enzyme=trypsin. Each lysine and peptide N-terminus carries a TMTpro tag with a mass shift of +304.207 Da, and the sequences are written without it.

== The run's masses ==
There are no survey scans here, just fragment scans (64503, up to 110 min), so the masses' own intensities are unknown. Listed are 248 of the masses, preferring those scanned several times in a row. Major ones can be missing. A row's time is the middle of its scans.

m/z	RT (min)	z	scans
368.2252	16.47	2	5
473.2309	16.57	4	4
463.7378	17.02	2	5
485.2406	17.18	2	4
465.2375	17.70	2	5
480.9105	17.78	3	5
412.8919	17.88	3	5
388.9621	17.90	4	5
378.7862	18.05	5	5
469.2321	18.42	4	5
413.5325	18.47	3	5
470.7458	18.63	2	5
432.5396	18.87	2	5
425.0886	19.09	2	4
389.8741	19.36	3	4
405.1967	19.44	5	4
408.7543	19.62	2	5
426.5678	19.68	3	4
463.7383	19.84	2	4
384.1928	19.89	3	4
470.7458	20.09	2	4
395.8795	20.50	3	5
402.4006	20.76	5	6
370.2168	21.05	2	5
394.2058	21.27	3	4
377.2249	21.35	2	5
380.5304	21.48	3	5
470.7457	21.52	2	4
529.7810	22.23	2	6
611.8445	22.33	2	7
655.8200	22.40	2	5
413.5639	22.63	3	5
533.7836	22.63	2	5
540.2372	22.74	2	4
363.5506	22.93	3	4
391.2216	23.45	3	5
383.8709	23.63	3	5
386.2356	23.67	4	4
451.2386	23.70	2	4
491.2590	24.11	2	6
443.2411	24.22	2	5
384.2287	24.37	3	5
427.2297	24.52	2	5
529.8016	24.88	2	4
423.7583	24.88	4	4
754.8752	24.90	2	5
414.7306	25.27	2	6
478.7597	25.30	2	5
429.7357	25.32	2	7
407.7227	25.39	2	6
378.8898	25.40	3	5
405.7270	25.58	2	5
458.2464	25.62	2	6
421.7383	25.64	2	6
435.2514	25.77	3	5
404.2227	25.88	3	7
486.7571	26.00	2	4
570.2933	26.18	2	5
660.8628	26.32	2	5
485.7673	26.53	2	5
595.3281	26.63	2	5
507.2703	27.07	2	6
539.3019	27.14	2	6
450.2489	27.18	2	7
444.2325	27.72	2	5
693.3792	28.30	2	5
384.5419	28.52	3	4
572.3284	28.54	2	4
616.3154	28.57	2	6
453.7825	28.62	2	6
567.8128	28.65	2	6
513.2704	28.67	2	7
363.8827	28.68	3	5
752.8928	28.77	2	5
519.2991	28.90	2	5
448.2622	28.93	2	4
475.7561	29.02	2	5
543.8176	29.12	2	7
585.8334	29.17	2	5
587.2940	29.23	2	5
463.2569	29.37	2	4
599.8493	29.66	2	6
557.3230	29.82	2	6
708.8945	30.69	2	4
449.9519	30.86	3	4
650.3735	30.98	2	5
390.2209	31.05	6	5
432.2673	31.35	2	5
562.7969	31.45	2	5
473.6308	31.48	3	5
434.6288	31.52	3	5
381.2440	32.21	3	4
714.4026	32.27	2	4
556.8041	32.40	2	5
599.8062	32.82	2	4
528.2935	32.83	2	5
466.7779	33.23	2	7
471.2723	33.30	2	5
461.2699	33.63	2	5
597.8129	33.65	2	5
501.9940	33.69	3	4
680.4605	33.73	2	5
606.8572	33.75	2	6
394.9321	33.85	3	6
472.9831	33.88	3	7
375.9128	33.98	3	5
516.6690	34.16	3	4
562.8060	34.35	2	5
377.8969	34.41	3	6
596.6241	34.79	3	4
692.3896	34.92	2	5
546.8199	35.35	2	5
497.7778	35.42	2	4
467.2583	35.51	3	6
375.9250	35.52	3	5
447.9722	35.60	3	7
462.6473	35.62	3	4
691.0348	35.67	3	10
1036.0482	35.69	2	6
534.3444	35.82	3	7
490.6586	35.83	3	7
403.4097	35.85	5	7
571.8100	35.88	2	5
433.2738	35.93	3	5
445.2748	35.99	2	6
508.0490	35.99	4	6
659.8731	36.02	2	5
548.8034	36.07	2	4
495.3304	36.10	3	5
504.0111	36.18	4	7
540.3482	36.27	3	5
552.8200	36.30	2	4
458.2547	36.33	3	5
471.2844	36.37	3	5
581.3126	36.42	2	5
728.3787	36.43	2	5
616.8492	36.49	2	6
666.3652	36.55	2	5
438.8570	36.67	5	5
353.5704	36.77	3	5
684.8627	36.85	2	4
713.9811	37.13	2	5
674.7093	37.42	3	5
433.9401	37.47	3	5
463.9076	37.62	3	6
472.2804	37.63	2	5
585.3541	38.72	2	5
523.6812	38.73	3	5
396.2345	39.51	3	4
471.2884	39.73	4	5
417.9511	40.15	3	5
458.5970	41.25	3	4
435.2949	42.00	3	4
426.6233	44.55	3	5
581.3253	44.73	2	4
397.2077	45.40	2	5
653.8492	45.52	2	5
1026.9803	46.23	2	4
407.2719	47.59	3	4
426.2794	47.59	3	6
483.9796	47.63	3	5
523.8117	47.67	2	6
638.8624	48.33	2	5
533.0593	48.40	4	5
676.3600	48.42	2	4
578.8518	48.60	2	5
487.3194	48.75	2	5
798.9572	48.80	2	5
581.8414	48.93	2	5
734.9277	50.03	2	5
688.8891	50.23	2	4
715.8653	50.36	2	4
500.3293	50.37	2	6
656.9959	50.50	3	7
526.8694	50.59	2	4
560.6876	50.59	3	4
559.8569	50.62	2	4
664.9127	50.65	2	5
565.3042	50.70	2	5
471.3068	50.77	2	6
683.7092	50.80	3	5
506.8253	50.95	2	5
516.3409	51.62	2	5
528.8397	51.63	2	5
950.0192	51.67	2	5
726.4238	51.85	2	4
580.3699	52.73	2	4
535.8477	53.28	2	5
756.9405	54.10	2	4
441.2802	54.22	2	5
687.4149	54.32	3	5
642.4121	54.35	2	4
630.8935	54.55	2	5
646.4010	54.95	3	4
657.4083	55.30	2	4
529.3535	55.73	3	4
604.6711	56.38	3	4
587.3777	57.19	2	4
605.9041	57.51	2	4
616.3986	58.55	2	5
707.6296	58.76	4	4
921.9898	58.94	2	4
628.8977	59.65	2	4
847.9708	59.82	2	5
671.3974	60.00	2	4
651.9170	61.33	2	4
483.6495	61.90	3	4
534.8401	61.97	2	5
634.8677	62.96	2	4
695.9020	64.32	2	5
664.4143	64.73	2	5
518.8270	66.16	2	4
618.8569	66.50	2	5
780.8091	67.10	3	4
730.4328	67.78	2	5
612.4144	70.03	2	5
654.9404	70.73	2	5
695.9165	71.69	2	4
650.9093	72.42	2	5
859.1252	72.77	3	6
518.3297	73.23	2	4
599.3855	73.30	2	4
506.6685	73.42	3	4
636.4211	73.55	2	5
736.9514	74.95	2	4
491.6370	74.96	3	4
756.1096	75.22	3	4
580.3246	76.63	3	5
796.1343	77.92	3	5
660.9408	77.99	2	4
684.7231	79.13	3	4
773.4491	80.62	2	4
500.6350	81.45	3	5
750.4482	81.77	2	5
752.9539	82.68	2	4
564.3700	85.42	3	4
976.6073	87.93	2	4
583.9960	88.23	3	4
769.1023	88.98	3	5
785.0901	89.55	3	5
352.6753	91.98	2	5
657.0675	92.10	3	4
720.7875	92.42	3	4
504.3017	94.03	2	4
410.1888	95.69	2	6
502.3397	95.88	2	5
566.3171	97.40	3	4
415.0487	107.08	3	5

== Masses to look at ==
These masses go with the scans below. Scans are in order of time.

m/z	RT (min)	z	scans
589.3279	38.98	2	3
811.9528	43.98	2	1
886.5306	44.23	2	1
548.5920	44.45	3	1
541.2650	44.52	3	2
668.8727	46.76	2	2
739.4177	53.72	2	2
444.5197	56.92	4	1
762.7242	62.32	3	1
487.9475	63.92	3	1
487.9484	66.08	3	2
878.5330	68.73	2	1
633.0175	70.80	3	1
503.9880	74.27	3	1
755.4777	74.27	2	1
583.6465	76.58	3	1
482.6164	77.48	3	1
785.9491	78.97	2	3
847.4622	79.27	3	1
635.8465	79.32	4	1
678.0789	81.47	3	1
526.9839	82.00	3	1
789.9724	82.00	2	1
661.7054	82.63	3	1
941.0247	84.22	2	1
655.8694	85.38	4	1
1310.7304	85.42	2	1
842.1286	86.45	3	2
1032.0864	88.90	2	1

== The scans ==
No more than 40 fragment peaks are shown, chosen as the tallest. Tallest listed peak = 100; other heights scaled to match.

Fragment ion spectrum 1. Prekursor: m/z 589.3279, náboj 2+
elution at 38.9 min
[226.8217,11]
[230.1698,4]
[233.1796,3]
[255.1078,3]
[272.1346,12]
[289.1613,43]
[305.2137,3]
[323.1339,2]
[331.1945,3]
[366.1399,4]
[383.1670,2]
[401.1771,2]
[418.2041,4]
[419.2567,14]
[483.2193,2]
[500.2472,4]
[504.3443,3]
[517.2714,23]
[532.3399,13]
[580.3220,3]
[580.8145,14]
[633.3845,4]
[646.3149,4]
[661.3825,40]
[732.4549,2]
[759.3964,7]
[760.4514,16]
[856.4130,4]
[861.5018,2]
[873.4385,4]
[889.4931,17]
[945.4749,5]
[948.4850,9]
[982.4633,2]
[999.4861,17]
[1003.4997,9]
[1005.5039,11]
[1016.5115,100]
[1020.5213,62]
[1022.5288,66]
ID: NLEVENR
Posterior probability: 99%
Assigned peaks: 289.1613 y2 | 418.2041 y3 | 517.2714 y4 | 646.3149 y5 | 759.3964 y6 | 419.2567 b1 | 532.3399 b2 | 661.3825 b3 | 760.4514 b4 | 889.4931 b5 | 272.1346 y2-NH3 | 401.1771 y3-NH3 | 500.2472 y4-NH3 | 504.3443 a2 | 633.3845 a3 | 732.4549 a4 | 861.5018 a5 | 580.3220 p-H2O²⁺ | 580.8145 p-NH3²⁺ | 305.2137 whole tag

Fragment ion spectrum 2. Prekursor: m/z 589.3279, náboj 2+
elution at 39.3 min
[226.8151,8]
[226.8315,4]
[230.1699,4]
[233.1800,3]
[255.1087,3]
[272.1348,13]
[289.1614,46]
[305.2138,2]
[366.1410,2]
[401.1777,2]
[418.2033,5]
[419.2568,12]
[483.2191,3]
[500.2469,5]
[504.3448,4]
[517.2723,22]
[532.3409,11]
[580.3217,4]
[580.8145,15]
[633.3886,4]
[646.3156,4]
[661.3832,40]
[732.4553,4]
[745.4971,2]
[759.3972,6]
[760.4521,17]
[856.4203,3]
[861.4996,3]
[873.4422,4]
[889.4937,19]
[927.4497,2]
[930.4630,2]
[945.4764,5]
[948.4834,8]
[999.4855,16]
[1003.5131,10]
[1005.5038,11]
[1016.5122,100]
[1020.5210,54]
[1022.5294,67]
Same precursor as scan 1 and at about the same time. The peaks in common include that scan's b3, b4, b5, y2, y3, y4, y5 and y6.
ID: NLEVENR
Posterior probability: 99%
Assigned peaks: 289.1614 y2 | 418.2033 y3 | 517.2723 y4 | 646.3156 y5 | 759.3972 y6 | 419.2568 b1 | 532.3409 b2 | 661.3832 b3 | 760.4521 b4 | 889.4937 b5 | 272.1348 y2-NH3 | 401.1777 y3-NH3 | 500.2469 y4-NH3 | 504.3448 a2 | 633.3886 a3 | 732.4553 a4 | 861.4996 a5 | 580.3217 p-H2O²⁺ | 580.8145 p-NH3²⁺ | 305.2138 whole tag

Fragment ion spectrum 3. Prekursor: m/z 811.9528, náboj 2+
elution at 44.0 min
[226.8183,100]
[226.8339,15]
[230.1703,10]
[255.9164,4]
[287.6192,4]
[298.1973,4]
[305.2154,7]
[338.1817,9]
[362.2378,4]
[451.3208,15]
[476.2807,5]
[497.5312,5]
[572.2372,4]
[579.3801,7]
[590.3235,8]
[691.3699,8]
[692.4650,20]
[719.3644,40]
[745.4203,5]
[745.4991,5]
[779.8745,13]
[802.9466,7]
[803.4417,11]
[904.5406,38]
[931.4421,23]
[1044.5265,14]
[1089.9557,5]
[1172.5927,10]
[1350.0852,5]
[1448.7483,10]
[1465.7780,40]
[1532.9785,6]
ID: GNNQ[Deamidated]PDIQK
Posterior probability: 98%
Assigned peaks: 451.3208 y1 | 579.3801 y2 | 692.4650 y3 | 904.5406 y5 | 362.2378 b1 | 476.2807 b2 | 590.3235 b3 | 719.3644 b4 | 931.4421 b6 | 1044.5265 b7 | 1172.5927 b8 | 691.3699 a4 | 802.9466 p-H2O²⁺ | 803.4417 p-NH3²⁺ | 305.2154 whole tag

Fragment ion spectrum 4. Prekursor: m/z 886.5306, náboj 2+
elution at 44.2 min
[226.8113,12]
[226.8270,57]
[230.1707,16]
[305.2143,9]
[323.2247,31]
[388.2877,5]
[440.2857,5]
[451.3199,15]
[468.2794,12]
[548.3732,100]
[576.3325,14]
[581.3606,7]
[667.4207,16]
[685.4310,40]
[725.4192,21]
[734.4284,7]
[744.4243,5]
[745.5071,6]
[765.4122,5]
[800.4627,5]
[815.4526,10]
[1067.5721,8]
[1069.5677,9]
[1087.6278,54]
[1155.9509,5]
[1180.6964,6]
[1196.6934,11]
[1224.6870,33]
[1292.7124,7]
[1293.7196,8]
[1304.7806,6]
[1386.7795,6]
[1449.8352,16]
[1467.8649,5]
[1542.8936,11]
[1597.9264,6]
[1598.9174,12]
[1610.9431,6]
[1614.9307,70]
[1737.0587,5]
ID: not identified

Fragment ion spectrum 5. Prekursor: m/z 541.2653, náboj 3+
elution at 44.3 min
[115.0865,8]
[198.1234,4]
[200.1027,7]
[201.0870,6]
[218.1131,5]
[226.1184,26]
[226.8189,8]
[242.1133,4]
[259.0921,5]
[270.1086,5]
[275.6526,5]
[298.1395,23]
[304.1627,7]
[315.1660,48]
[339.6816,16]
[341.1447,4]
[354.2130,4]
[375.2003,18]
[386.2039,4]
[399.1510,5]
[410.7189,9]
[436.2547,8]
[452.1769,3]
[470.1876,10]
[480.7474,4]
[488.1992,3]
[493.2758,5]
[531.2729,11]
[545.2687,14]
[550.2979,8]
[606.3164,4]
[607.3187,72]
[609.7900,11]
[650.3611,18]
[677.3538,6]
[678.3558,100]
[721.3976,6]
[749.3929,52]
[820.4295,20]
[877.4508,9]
ID: MGGGAAAGTEEAPQA
Posterior probability: 99%
Assigned peaks: 218.1131 y2 | 315.1660 y3 | 386.2039 y4 | 436.2547 b1 | 493.2758 b2 | 550.2979 b3 | 607.3187 b4 | 678.3558 b5 | 749.3929 b6 | 820.4295 b7 | 877.4508 b8 | 200.1027 y2-H2O | 201.0870 y2-NH3 | 298.1395 y3-NH3 | 650.3611 a5 | 721.3976 a6 | 198.1234 PQ-CO internal | 226.1184 PQ internal | 259.0921 EE internal

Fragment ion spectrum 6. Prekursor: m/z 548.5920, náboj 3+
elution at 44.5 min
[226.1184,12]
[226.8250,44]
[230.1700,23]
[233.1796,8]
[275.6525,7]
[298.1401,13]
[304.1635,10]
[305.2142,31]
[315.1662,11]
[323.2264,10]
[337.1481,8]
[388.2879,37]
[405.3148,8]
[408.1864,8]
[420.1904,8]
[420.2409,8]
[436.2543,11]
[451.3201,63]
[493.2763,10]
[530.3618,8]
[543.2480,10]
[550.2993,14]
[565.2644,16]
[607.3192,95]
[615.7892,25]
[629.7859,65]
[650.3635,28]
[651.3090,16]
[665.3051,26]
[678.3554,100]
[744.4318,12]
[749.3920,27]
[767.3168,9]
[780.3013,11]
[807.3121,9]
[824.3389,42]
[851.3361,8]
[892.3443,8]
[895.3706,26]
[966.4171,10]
Relative to scan 5, this peptide measures about 21.98 Da heavier. The peaks in common include scan 5's b1, b2, b3, b4, b5, b6 and y3.
ID: MGGGAAAGTEEAPQA with a sodium ion in place of a proton (+21.982 Da) (unlocalised)
Posterior probability: 90%
Assigned peaks: 315.1662 y3 | 767.3168 y7 | 824.3389 y8 | 895.3706 y9 | 966.4171 y10 | 436.2543 b1 | 493.2763 b2 | 550.2993 b3 | 607.3192 b4 | 678.3554 b5 | 749.3920 b6 | 298.1401 y3-NH3 | 807.3121 y8-NH3 | 650.3635 a5 | 226.1184 PQ internal | 305.2142 whole tag

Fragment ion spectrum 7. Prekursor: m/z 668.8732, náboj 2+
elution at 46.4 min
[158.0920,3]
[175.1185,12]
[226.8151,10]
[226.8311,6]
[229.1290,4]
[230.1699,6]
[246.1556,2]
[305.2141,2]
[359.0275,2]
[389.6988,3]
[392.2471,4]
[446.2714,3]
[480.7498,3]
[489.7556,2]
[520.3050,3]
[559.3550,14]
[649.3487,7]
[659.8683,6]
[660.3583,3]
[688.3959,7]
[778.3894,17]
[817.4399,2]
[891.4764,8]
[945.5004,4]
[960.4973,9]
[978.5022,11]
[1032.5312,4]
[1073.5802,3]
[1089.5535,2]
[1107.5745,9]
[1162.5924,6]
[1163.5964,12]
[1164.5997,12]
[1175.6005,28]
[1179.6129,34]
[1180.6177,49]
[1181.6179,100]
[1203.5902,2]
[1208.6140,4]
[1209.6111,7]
ID: SQEELSIAR
Posterior probability: 99%
Assigned peaks: 175.1185 y1 | 246.1556 y2 | 446.2714 y4 | 559.3550 y5 | 688.3959 y6 | 817.4399 y7 | 945.5004 y8 | 392.2471 b1 | 520.3050 b2 | 649.3487 b3 | 778.3894 b4 | 891.4764 b5 | 978.5022 b6 | 158.0920 y1-NH3 | 229.1290 y2-NH3 | 960.4973 b6-H2O | 1073.5802 b7-H2O | 659.8683 p-H2O²⁺ | 660.3583 p-NH3²⁺ | 305.2141 whole tag

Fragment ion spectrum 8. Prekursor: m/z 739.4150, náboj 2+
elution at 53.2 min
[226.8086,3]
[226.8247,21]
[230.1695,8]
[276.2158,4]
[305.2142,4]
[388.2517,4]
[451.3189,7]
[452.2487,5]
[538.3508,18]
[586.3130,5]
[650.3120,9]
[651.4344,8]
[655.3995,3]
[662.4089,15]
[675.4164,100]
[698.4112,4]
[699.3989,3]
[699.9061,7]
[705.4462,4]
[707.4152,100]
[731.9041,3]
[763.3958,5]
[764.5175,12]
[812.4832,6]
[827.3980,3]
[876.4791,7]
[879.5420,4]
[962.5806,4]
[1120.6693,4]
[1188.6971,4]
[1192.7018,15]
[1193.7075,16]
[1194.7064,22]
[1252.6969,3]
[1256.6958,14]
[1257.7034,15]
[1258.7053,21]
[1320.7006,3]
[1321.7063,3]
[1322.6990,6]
ID: M[Oxidation]M[Oxidation]DLISK
Posterior probability: 90%
Assigned peaks: 451.3189 y1 | 538.3508 y2 | 651.4344 y3 | 764.5175 y4 | 879.5420 y5 | 452.2487 b1 | 827.3980 b4 | 962.5806 y6-CH4SO | 650.3120 b3-CH4SO | 763.3958 b4-CH4SO | 876.4791 b5-CH4SO | 707.4152 p-CH4SO²⁺ | 305.2142 whole tag

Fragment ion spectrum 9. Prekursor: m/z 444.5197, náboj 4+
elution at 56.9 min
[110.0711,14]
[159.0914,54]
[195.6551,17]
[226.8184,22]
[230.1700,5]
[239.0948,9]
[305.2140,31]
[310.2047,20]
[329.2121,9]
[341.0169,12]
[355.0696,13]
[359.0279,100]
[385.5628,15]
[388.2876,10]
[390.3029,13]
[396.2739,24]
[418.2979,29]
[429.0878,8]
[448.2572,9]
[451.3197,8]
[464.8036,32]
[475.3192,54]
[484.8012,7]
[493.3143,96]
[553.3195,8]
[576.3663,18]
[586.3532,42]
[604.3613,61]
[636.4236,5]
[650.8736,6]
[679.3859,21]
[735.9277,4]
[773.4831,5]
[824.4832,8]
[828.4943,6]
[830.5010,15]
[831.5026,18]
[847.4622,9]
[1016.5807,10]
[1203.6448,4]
ID: IGEWGHAIRK
Posterior probability: 99%
Assigned peaks: 451.3197 y1 | 396.2739 y4²⁺ | 464.8036 y5²⁺ | 310.2047 y5³⁺ | 493.3143 y6²⁺ | 329.2121 y6³⁺ | 586.3532 y7²⁺ | 650.8736 y8²⁺ | 679.3859 y9²⁺ | 418.2979 b1 | 475.3192 b2 | 604.3613 b3 | 847.4622 b5 | 484.8012 y6-NH3²⁺ | 390.3029 a1 | 576.3663 a3 | 110.0711 immonium H | 159.0914 immonium W | 305.2140 whole tag

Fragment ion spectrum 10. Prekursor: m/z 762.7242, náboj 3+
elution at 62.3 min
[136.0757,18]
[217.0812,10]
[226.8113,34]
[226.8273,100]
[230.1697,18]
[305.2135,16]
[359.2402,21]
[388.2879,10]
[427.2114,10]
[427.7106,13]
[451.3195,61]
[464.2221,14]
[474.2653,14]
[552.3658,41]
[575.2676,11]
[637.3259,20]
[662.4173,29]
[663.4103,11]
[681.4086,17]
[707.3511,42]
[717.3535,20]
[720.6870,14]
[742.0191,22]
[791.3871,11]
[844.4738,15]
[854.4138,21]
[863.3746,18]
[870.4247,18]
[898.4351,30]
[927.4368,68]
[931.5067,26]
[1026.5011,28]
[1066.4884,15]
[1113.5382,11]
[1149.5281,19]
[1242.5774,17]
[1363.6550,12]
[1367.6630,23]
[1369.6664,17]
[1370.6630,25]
ID: EGTDYGVSEISYETK
Posterior probability: 99%
Assigned peaks: 451.3195 y1 | 552.3658 y2 | 681.4086 y3 | 844.4738 y4 | 931.5067 y5 | 707.3511 b4 | 870.4247 b5 | 927.4368 b6 | 1026.5011 b7 | 1113.5382 b8 | 1242.5774 b9 | 217.0812 TD internal | 136.0757 immonium Y | 305.2135 whole tag

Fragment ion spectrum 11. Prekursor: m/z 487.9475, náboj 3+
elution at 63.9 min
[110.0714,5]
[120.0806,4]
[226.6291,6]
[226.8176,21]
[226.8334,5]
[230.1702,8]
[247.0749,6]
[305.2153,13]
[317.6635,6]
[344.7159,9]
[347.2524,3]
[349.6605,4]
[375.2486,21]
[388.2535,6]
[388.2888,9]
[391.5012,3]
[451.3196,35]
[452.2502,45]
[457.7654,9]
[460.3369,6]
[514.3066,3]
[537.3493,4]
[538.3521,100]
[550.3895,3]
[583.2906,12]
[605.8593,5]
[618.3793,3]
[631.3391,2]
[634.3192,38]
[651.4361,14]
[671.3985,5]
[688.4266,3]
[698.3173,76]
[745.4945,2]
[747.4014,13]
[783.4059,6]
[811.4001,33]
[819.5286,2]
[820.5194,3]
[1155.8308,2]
Relative to scan 8, this peptide measures about 15.99 Da lighter. Recurring here: that scan's b1, y1, y2 and y3. Moved by the same mass: scan 8's b4 to 811.4001.
ID: M[Oxidation]MDLISK
Posterior probability: 99%
Assigned peaks: 451.3196 y1 | 538.3521 y2 | 651.4361 y3 | 452.2502 b1 | 583.2906 b2 | 698.3173 b3 | 811.4001 b4 | 634.3192 b3-CH4SO | 747.4014 b4-CH4SO | 783.4059 a4 | 247.0749 MD internal | 305.2153 whole tag

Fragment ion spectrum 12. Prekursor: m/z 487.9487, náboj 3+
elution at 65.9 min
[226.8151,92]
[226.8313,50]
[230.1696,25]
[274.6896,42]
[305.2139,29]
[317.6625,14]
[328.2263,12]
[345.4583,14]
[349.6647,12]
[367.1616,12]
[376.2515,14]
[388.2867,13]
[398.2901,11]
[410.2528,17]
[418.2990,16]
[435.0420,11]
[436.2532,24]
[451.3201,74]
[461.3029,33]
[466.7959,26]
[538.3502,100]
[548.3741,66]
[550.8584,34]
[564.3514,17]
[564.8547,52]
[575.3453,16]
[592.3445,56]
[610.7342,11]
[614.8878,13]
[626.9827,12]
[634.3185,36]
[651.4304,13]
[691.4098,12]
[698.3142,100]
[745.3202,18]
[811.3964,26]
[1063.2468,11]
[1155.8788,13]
Same precursor as scan 11, but 2 min later. A modification may sit on another residue here, which would move the fragments between the two sites. Shared peaks include that scan's b3, b4, y1, y2 and y3.
ID: MM[Oxidation]DLISK
Posterior probability: 90%
Other possibilities: M[Oxidation]MDLISK 5%
The fragments leave the site open.
Assigned peaks (first sequence): 451.3201 y1 | 538.3502 y2 | 651.4304 y3 | 436.2532 b1 | 698.3142 b3 | 811.3964 b4 | 634.3185 b3-CH4SO | 305.2139 whole tag

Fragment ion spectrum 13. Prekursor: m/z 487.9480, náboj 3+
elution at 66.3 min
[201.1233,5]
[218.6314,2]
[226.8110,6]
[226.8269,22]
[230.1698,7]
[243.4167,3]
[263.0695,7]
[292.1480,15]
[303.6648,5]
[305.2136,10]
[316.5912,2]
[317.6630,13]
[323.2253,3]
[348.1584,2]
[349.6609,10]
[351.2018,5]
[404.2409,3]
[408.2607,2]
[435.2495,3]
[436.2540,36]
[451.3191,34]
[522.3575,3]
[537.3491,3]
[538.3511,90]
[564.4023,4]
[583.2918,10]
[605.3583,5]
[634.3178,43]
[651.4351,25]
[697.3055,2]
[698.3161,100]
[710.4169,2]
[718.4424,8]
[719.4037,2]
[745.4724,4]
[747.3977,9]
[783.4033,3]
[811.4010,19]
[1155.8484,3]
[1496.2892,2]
The same precursor as scan 11, but 2 min later. A modification may sit on another residue here, which would move the fragments between the two sites. Recurring here: scan 11's b2, b3, b4, y1, y2 and y3.
ID: MM[Oxidation]DLISK
Posterior probability: 98%
Assigned peaks: 451.3191 y1 | 538.3511 y2 | 651.4351 y3 | 436.2540 b1 | 583.2918 b2 | 698.3161 b3 | 811.4010 b4 | 634.3178 b3-CH4SO | 747.3977 b4-CH4SO | 408.2607 a1 | 783.4033 a4 | 201.1233 IS internal | 263.0695 M[Oxidation]D internal | 305.2136 whole tag

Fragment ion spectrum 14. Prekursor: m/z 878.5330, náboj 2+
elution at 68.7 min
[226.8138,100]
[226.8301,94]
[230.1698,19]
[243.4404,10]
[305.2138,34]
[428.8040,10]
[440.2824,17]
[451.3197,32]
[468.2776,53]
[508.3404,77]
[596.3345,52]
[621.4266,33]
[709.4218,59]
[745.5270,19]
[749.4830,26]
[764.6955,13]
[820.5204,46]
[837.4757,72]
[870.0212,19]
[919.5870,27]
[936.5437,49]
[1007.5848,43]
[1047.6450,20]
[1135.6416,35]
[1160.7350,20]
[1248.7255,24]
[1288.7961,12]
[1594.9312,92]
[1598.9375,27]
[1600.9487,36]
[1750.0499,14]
ID: YQLQVAQLGK
Posterior probability: 99%
Assigned peaks: 451.3197 y1 | 508.3404 y2 | 621.4266 y3 | 749.4830 y4 | 820.5204 y5 | 919.5870 y6 | 1047.6450 y7 | 1160.7350 y8 | 1288.7961 y9 | 468.2776 b1 | 596.3345 b2 | 709.4218 b3 | 837.4757 b4 | 936.5437 b5 | 1007.5848 b6 | 1135.6416 b7 | 1248.7255 b8 | 440.2824 a1 | 870.0212 p-NH3²⁺ | 305.2138 whole tag

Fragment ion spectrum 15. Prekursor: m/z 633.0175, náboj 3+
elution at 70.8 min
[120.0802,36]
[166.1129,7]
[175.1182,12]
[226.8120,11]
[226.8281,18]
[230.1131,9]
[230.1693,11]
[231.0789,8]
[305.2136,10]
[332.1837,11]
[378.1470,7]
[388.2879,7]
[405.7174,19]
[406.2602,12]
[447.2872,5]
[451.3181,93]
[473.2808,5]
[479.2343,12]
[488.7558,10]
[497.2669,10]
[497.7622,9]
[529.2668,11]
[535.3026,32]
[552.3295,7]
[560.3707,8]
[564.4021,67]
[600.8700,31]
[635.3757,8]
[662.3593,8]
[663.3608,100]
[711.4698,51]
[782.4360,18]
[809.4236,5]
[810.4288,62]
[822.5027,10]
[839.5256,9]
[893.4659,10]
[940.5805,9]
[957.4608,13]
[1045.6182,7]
ID: TEQFM[Oxidation]TQFLK
Posterior probability: 99%
Assigned peaks: 451.3181 y1 | 564.4021 y2 | 711.4698 y3 | 839.5256 y4 | 940.5805 y5 | 406.2602 b1 | 535.3026 b2 | 663.3608 b3 | 810.4288 b4 | 957.4608 b5 | 822.5027 y4-NH3 | 893.4659 b5-CH4SO | 782.4360 a4 | 230.1131 TQ internal | 120.0802 immonium F | 305.2136 whole tag

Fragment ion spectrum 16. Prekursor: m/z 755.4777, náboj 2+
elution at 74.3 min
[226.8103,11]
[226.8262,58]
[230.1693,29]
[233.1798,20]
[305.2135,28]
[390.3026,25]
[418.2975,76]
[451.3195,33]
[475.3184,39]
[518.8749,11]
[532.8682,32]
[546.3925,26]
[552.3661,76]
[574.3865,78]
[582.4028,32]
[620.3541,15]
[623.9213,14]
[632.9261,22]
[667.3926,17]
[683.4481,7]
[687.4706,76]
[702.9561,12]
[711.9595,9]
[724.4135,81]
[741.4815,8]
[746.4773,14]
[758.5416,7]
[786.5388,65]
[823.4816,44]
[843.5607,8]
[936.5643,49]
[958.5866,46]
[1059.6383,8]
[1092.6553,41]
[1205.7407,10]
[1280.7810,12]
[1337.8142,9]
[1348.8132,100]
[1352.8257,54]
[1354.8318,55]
ID: LGVLVGDTK
Posterior probability: 99%
Assigned peaks: 451.3195 y1 | 552.3661 y2 | 667.3926 y3 | 724.4135 y4 | 823.4816 y5 | 936.5643 y6 | 1092.6553 y8 | 418.2975 b1 | 475.3184 b2 | 574.3865 b3 | 687.4706 b4 | 786.5388 b5 | 843.5607 b6 | 958.5866 b7 | 1059.6383 b8 | 390.3026 a1 | 546.3925 a3 | 758.5416 a5 | 746.4773 p-H2O²⁺ | 305.2135 whole tag

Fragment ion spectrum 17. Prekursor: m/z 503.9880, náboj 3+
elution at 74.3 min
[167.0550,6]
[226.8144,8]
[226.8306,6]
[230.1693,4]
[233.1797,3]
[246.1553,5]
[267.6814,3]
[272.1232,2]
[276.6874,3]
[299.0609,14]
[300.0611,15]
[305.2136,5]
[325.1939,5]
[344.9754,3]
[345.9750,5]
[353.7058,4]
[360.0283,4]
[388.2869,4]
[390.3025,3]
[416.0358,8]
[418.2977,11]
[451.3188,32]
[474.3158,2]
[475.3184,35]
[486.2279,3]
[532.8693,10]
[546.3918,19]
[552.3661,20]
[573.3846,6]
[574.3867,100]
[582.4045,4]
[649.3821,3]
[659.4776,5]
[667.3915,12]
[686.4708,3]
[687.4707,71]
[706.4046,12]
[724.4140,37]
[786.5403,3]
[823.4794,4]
The same neutral mass as scan 16, at another charge and at about the same time. Shared peaks include scan 16's b3, b4, b5, y1, y2, y3, y4 and y5.
ID: LGVLVGDTK
Posterior probability: 99%
Assigned peaks: 451.3188 y1 | 552.3661 y2 | 276.6874 y2²⁺ | 667.3915 y3 | 724.4140 y4 | 823.4794 y5 | 418.2977 b1 | 475.3184 b2 | 574.3867 b3 | 687.4707 b4 | 786.5403 b5 | 267.6814 y2-H2O²⁺ | 649.3821 y3-H2O | 325.1939 y3-H2O²⁺ | 706.4046 y4-H2O | 353.7058 y4-H2O²⁺ | 390.3025 a1 | 546.3918 a3 | 659.4776 a4 | 272.1232 VGD internal | 305.2136 whole tag

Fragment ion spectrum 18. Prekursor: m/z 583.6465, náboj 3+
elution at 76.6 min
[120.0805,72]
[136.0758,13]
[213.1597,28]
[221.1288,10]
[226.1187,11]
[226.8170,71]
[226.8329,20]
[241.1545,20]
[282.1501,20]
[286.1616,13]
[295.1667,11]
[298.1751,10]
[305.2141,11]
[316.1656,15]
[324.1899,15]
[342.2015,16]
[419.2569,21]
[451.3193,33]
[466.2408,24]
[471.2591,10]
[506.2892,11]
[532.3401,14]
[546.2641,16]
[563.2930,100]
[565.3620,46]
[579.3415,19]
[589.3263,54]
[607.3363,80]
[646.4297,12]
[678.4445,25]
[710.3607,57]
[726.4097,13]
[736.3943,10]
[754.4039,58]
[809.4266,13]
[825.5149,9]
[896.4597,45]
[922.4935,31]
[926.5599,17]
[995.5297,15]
ID: NSTFVSVFPGAYR
Posterior probability: 99%
Assigned peaks: 466.2408 y4 | 563.2930 y5 | 282.1501 y5²⁺ | 710.3607 y6 | 809.4266 y7 | 896.4597 y8 | 995.5297 y9 | 419.2569 b1 | 506.2892 b2 | 607.3363 b3 | 754.4039 b4 | 546.2641 y5-NH3 | 589.3263 b3-H2O | 736.3943 b4-H2O | 922.4935 b6-H2O | 579.3415 a3 | 726.4097 a4 | 226.1187 PGA internal | 120.0805 immonium F | 136.0758 immonium Y | 305.2141 whole tag

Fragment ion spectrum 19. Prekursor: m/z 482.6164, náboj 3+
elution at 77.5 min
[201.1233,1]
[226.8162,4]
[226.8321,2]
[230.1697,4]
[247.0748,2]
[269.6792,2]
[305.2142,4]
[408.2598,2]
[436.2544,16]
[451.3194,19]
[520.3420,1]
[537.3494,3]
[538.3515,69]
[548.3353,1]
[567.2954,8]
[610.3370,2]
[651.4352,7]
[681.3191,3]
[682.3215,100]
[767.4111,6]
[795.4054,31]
Against scan 11, the neutral mass is about 15.99 Da lighter. Recurring here: scan 11's y1, y2 and y3. Shifted by that mass: scan 11's b1 to 436.2544, b2 to 567.2954, b3 to 682.3215, b4 to 795.4054.
ID: MMDLISK
Posterior probability: 99%
Assigned peaks: 451.3194 y1 | 538.3515 y2 | 269.6792 y2²⁺ | 651.4352 y3 | 436.2544 b1 | 567.2954 b2 | 682.3215 b3 | 795.4054 b4 | 520.3420 y2-H2O | 408.2598 a1 | 767.4111 a4 | 201.1233 IS internal | 247.0748 MD internal | 305.2142 whole tag

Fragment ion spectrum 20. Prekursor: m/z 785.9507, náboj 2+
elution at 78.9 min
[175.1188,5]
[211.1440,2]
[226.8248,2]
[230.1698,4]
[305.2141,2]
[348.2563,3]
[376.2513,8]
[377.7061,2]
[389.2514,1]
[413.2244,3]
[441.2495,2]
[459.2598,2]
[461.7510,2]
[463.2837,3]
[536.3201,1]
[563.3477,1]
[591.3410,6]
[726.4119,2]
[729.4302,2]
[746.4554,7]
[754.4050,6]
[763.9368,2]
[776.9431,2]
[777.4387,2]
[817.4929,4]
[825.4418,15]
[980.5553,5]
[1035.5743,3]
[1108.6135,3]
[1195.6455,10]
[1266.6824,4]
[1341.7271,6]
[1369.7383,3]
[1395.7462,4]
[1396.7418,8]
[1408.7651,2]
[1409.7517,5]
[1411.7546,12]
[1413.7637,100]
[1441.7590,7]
ID: ASQYAPLFTLR
Posterior probability: 99%
Assigned peaks: 175.1188 y1 | 389.2514 y3 | 536.3201 y4 | 746.4554 y6 | 817.4929 y7 | 980.5553 y8 | 1108.6135 y9 | 1195.6455 y10 | 376.2513 b1 | 463.2837 b2 | 591.3410 b3 | 754.4050 b4 | 825.4418 b5 | 1035.5743 b7 | 729.4302 y6-NH3 | 348.2563 a1 | 563.3477 a3 | 726.4119 a4 | 776.9431 p-H2O²⁺ | 777.4387 p-NH3²⁺ | 459.2598 PLFT internal | 305.2141 whole tag

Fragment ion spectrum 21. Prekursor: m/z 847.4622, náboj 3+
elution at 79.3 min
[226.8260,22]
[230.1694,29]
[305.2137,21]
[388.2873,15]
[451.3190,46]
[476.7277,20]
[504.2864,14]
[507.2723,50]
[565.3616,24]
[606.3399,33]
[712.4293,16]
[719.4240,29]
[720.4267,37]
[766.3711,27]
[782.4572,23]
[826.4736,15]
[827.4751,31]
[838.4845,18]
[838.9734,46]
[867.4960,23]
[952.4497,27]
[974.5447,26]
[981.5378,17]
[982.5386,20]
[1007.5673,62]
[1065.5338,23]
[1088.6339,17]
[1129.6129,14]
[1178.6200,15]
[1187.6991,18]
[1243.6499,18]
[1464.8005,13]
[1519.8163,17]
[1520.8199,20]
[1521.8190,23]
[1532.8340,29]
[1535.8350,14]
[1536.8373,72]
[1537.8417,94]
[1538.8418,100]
ID: QM[Oxidation]ADWLIQNIPQTTEK
Posterior probability: 90%
Assigned peaks: 451.3190 y1 | 782.4572 y4 | 1007.5673 y6 | 504.2864 y6²⁺ | 766.3711 b4 | 952.4497 b5 | 1065.5338 b6 | 1178.6200 b7 | 305.2137 whole tag

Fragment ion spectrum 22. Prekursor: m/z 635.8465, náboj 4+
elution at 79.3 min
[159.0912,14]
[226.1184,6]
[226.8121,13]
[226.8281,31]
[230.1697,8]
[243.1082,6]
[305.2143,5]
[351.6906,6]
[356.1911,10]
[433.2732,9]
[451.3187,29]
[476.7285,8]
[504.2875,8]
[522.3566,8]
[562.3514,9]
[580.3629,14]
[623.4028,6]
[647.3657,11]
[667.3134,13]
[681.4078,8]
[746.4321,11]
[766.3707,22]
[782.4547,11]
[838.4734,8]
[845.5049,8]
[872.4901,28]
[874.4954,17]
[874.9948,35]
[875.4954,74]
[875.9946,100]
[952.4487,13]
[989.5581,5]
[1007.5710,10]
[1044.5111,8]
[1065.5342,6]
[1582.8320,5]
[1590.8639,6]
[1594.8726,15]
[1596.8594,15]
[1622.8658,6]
The same neutral mass as scan 21, at another charge and at about the same time. Recurring here: scan 21's b4, b5, b6, y1, y4, y6 and y6²⁺.
ID: QM[Oxidation]ADWLIQNIPQTTEK
Posterior probability: 99%
Assigned peaks: 451.3187 y1 | 580.3629 y2 | 681.4078 y3 | 782.4547 y4 | 1007.5710 y6 | 504.2875 y6²⁺ | 433.2732 b1 | 766.3707 b4 | 952.4487 b5 | 1065.5342 b6 | 562.3514 y2-H2O | 989.5581 y6-H2O | 356.1911 IQN internal | 159.0912 immonium W | 305.2143 whole tag

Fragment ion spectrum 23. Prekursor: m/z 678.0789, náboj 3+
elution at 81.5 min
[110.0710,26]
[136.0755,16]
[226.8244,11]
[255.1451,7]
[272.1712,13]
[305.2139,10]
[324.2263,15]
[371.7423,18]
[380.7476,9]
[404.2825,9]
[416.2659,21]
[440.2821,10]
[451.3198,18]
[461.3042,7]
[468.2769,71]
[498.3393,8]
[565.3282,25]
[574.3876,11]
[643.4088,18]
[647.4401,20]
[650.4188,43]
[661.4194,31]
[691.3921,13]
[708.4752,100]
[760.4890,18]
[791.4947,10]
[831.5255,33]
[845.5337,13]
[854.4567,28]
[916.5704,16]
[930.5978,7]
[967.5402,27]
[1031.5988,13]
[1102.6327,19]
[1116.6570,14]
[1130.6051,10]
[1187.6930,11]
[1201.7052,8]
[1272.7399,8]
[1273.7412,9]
ID: VGLSVAVADAHPLLIPR
Posterior probability: 99%
Assigned peaks: 272.1712 y2 | 498.3393 y4 | 708.4752 y6 | 845.5337 y7 | 916.5704 y8 | 1031.5988 y9 | 1102.6327 y10 | 1201.7052 y11 | 1272.7399 y12 | 404.2825 b1 | 461.3042 b2 | 574.3876 b3 | 661.4194 b4 | 760.4890 b5 | 831.5255 b6 | 930.5978 b7 | 1116.6570 b9 | 1187.6930 b10 | 255.1451 y2-NH3 | 643.4088 b4-H2O | 324.2263 PLL internal | 110.0710 immonium H | 305.2139 whole tag | 1273.7412 y12 iso1
Further peaks fit a co-eluting peptide: LESGYLYLGSPVK (3+, m/z 678.73): 451.3198 y1 | 647.4401 y3 | 691.3921 b4 | 791.4947 y5 | 854.4567 b5 | 967.5402 b6 | 1130.6051 b7

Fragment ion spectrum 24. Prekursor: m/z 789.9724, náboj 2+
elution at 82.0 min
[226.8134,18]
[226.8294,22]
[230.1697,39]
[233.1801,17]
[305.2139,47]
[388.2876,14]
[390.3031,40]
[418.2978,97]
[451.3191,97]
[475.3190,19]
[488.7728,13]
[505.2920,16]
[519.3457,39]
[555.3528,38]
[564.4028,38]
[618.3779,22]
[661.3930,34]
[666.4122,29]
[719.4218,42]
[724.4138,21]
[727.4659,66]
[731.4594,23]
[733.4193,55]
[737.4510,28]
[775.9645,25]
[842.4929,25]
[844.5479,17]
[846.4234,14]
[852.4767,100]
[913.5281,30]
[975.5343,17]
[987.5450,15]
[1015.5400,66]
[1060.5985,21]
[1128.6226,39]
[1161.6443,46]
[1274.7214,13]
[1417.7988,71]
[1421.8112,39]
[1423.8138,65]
ID: ITFADYIK
Posterior probability: 99%
Assigned peaks: 451.3191 y1 | 564.4028 y2 | 727.4659 y3 | 842.4929 y4 | 913.5281 y5 | 1060.5985 y6 | 1161.6443 y7 | 418.2978 b1 | 519.3457 b2 | 666.4122 b3 | 737.4510 b4 | 852.4767 b5 | 1015.5400 b6 | 1128.6226 b7 | 390.3031 a1 | 987.5450 a6 | 305.2139 whole tag

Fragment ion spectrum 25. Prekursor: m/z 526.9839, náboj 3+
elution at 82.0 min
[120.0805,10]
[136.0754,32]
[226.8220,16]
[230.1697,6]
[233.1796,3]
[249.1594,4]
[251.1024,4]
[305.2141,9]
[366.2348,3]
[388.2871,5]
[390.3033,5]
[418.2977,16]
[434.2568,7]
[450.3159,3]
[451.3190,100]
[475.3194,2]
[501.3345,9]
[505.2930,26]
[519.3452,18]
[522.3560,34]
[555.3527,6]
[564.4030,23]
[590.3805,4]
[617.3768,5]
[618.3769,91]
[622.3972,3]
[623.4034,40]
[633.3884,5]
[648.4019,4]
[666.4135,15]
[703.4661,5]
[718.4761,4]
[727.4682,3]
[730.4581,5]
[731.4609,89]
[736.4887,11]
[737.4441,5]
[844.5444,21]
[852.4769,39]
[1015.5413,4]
The same neutral mass as scan 24, in a different charge state and at about the same time. The peaks in common include that scan's b2, b3, b4, b5, b6, y1, y2 and y3.
ID: ITFADYIK
Posterior probability: 99%
Assigned peaks: 451.3190 y1 | 564.4030 y2 | 727.4682 y3 | 418.2977 b1 | 519.3452 b2 | 666.4135 b3 | 737.4441 b4 | 852.4769 b5 | 1015.5413 b6 | 501.3345 b2-H2O | 648.4019 b3-H2O | 390.3033 a1 | 120.0805 immonium F | 136.0754 immonium Y | 305.2141 whole tag
Further peaks fit a co-eluting peptide: EAIIILTAK (3+, m/z 527.35): 505.2930 b2 | 522.3560 y2 | 618.3769 b3 | 623.4034 y3 | 731.4609 b4 | 736.4887 y4 | 844.5444 b5

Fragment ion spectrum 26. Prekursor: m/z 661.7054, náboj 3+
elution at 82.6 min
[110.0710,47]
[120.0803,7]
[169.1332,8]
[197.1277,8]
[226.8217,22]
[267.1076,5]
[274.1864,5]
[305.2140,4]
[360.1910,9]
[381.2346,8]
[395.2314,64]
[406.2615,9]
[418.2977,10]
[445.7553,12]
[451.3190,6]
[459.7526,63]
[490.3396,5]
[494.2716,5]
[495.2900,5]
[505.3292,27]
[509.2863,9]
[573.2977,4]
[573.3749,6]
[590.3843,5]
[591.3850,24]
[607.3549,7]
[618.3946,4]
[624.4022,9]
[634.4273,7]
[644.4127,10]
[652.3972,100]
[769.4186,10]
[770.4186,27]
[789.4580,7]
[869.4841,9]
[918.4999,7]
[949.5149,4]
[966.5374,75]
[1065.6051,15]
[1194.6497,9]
ID: TVFHEVPVYLTFAR
Posterior probability: 99%
Assigned peaks: 494.2716 y4 | 607.3549 y5 | 770.4186 y6 | 869.4841 y7 | 966.5374 y8 | 1065.6051 y9 | 1194.6497 y10 | 406.2615 b1 | 505.3292 b2 | 652.3972 b3 | 789.4580 b4 | 395.2314 b4²⁺ | 918.4999 b5 | 459.7526 b5²⁺ | 509.2863 b6²⁺ | 949.5149 y8-NH3 | 624.4022 a3 | 169.1332 VP-CO internal | 197.1277 VP internal | 267.1076 HE internal | 360.1910 PVY internal | 110.0710 immonium H | 120.0803 immonium F | 305.2140 whole tag

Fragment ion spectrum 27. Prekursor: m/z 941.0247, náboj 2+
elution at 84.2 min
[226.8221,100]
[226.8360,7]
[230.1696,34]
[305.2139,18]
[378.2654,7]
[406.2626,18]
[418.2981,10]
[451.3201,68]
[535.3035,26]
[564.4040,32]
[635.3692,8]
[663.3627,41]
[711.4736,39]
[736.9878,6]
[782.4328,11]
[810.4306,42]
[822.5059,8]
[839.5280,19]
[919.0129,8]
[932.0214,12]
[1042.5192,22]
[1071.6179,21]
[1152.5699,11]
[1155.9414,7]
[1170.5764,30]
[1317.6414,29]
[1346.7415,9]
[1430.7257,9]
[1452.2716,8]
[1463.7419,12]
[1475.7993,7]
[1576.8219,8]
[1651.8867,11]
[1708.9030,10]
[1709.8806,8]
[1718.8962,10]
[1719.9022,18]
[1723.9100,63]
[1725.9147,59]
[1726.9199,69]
Against scan 15, the neutral mass is about 16.00 Da lighter. Shared peaks include that scan's b1, b2, b3, b4, y1, y2, y3 and y4.
ID: TEQFMTQFLK
Posterior probability: 99%
Assigned peaks: 451.3201 y1 | 564.4040 y2 | 711.4736 y3 | 839.5280 y4 | 1071.6179 y6 | 1346.7415 y8 | 1475.7993 y9 | 406.2626 b1 | 535.3035 b2 | 663.3627 b3 | 810.4306 b4 | 1042.5192 b6 | 1170.5764 b7 | 1317.6414 b8 | 1430.7257 b9 | 822.5059 y4-NH3 | 1152.5699 b7-H2O | 378.2654 a1 | 635.3692 a3 | 782.4328 a4 | 932.0214 p-H2O²⁺ | 305.2139 whole tag

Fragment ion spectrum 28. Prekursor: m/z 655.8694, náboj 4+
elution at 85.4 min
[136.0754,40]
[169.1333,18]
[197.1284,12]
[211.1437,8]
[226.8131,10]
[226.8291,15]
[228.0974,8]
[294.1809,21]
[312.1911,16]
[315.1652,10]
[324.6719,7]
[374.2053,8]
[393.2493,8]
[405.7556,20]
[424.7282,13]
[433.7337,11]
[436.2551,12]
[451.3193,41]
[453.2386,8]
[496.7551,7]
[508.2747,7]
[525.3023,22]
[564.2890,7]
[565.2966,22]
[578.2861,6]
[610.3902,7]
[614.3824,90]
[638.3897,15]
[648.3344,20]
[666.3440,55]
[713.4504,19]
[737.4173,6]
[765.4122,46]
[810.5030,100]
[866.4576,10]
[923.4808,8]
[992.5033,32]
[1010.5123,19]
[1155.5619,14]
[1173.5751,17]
ID: METVTGSYPLTVNIPVYK
Posterior probability: 99%
Assigned peaks: 451.3193 y1 | 614.3824 y2 | 713.4504 y3 | 810.5030 y4 | 405.7556 y4²⁺ | 436.2551 b1 | 565.2966 b2 | 666.3440 b3 | 765.4122 b4 | 866.4576 b5 | 923.4808 b6 | 1010.5123 b7 | 1173.5751 b8 | 648.3344 b3-H2O | 992.5033 b7-H2O | 1155.5619 b8-H2O | 737.4173 a4 | 169.1333 PV-CO internal | 197.1284 PV internal | 211.1437 PL internal | 294.1809 PLT-H2O internal | 312.1911 PLT internal | 315.1652 TVN internal | 374.2053 YPL internal | 525.3023 PLTVN internal | 638.3897 PLTVNI internal | 136.0754 immonium Y

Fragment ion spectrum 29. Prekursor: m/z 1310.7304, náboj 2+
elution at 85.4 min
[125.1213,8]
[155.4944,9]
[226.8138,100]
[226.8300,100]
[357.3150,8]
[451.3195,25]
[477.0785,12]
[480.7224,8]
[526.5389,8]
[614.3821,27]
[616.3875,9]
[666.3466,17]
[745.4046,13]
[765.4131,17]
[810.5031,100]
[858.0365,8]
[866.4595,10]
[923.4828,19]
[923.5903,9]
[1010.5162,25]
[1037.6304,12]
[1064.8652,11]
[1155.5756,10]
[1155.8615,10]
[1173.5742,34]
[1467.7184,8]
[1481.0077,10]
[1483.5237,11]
Same neutral mass as scan 28, at another charge and at about the same time. Recurring here: that scan's b4, b5, b6, b7, b8, y1, y2 and y4.
ID: METVTGSYPLTVNIPVYK
Posterior probability: 99%
Assigned peaks: 451.3195 y1 | 614.3821 y2 | 810.5031 y4 | 923.5903 y5 | 1037.6304 y6 | 666.3466 b3 | 765.4131 b4 | 866.4595 b5 | 923.4828 b6 | 1010.5162 b7 | 1173.5742 b8 | 1155.5756 b8-H2O

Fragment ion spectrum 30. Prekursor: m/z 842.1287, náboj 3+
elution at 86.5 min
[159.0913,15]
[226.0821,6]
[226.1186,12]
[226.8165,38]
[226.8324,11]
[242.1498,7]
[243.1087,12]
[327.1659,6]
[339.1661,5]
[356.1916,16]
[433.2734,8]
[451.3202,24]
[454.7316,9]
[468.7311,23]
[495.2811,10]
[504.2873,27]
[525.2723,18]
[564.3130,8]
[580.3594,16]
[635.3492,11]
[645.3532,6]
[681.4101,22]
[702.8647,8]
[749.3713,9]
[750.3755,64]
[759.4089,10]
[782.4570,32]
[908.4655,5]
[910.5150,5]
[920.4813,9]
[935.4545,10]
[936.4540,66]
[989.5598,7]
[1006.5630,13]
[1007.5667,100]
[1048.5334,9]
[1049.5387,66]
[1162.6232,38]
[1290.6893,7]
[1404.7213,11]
Compared with scan 22, this peptide measures about 15.99 Da lighter. Shared peaks include scan 22's b1, y1, y2, y3, y4, y6 and y6²⁺. Shifted by that mass: that scan's b4 to 750.3755, b5 to 936.4540, b6 to 1049.5387.
ID: QMADWLIQNIPQTTEK
Posterior probability: 99%
Assigned peaks: 451.3202 y1 | 580.3594 y2 | 681.4101 y3 | 782.4570 y4 | 910.5150 y5 | 1007.5667 y6 | 504.2873 y6²⁺ | 433.2734 b1 | 564.3130 b2 | 635.3492 b3 | 750.3755 b4 | 936.4540 b5 | 1049.5387 b6 | 1162.6232 b7 | 1290.6893 b8 | 1404.7213 b9 | 989.5598 y6-H2O | 495.2811 y6-H2O²⁺ | 908.4655 a5 | 226.1186 PQ internal | 242.1498 IQ internal | 243.1087 QN internal | 327.1659 PQT internal | 356.1916 IQN internal | 159.0913 immonium W

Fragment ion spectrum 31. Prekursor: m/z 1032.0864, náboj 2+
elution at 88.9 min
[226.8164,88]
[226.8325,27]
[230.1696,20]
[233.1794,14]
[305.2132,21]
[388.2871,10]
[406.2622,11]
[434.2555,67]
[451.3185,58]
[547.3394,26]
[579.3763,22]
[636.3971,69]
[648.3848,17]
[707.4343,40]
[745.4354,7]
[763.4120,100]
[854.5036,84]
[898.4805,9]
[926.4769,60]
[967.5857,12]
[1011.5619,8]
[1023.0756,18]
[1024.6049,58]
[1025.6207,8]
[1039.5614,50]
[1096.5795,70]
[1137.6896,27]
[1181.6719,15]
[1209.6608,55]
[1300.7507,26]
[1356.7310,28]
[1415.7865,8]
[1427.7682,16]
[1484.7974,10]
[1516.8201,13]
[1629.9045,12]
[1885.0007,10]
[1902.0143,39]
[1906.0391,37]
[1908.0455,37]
ID: ELTDYLGIFAGQK
Posterior probability: 99%
Assigned peaks: 451.3185 y1 | 579.3763 y2 | 636.3971 y3 | 707.4343 y4 | 854.5036 y5 | 967.5857 y6 | 1024.6049 y7 | 1137.6896 y8 | 1300.7507 y9 | 1415.7865 y10 | 1516.8201 y11 | 1629.9045 y12 | 434.2555 b1 | 547.3394 b2 | 648.3848 b3 | 763.4120 b4 | 926.4769 b5 | 1039.5614 b6 | 1096.5795 b7 | 1209.6608 b8 | 1356.7310 b9 | 1427.7682 b10 | 1484.7974 b11 | 406.2622 a1 | 898.4805 a5 | 1011.5619 a6 | 1181.6719 a8 | 1023.0756 p-H2O²⁺ | 305.2132 whole tag

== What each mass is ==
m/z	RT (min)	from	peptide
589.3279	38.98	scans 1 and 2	NLEVENR
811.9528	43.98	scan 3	GNNQ[Deamidated]PDIQK
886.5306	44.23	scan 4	not assigned
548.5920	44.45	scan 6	MGGGAAAGTEEAPQA plus a sodium ion in place of a proton (+21.982 Da), site not determined
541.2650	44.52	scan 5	MGGGAAAGTEEAPQA
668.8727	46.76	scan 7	SQEELSIAR
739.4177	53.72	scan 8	M[Oxidation]M[Oxidation]DLISK
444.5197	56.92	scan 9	IGEWGHAIRK
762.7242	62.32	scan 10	EGTDYGVSEISYETK
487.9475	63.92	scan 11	M[Oxidation]MDLISK
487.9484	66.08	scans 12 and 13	MM[Oxidation]DLISK
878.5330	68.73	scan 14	YQLQVAQLGK
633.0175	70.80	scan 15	TEQFM[Oxidation]TQFLK
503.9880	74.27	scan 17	LGVLVGDTK
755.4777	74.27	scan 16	LGVLVGDTK
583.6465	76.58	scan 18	NSTFVSVFPGAYR
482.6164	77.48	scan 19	MMDLISK
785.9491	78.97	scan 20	ASQYAPLFTLR
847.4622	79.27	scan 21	QM[Oxidation]ADWLIQNIPQTTEK
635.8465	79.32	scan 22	QM[Oxidation]ADWLIQNIPQTTEK
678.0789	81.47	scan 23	VGLSVAVADAHPLLIPR
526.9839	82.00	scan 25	ITFADYIK
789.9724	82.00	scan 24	ITFADYIK
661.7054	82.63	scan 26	TVFHEVPVYLTFAR
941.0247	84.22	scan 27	TEQFMTQFLK
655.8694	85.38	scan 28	METVTGSYPLTVNIPVYK
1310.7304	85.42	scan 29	METVTGSYPLTVNIPVYK
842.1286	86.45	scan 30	QMADWLIQNIPQTTEK
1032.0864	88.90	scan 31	ELTDYLGIFAGQK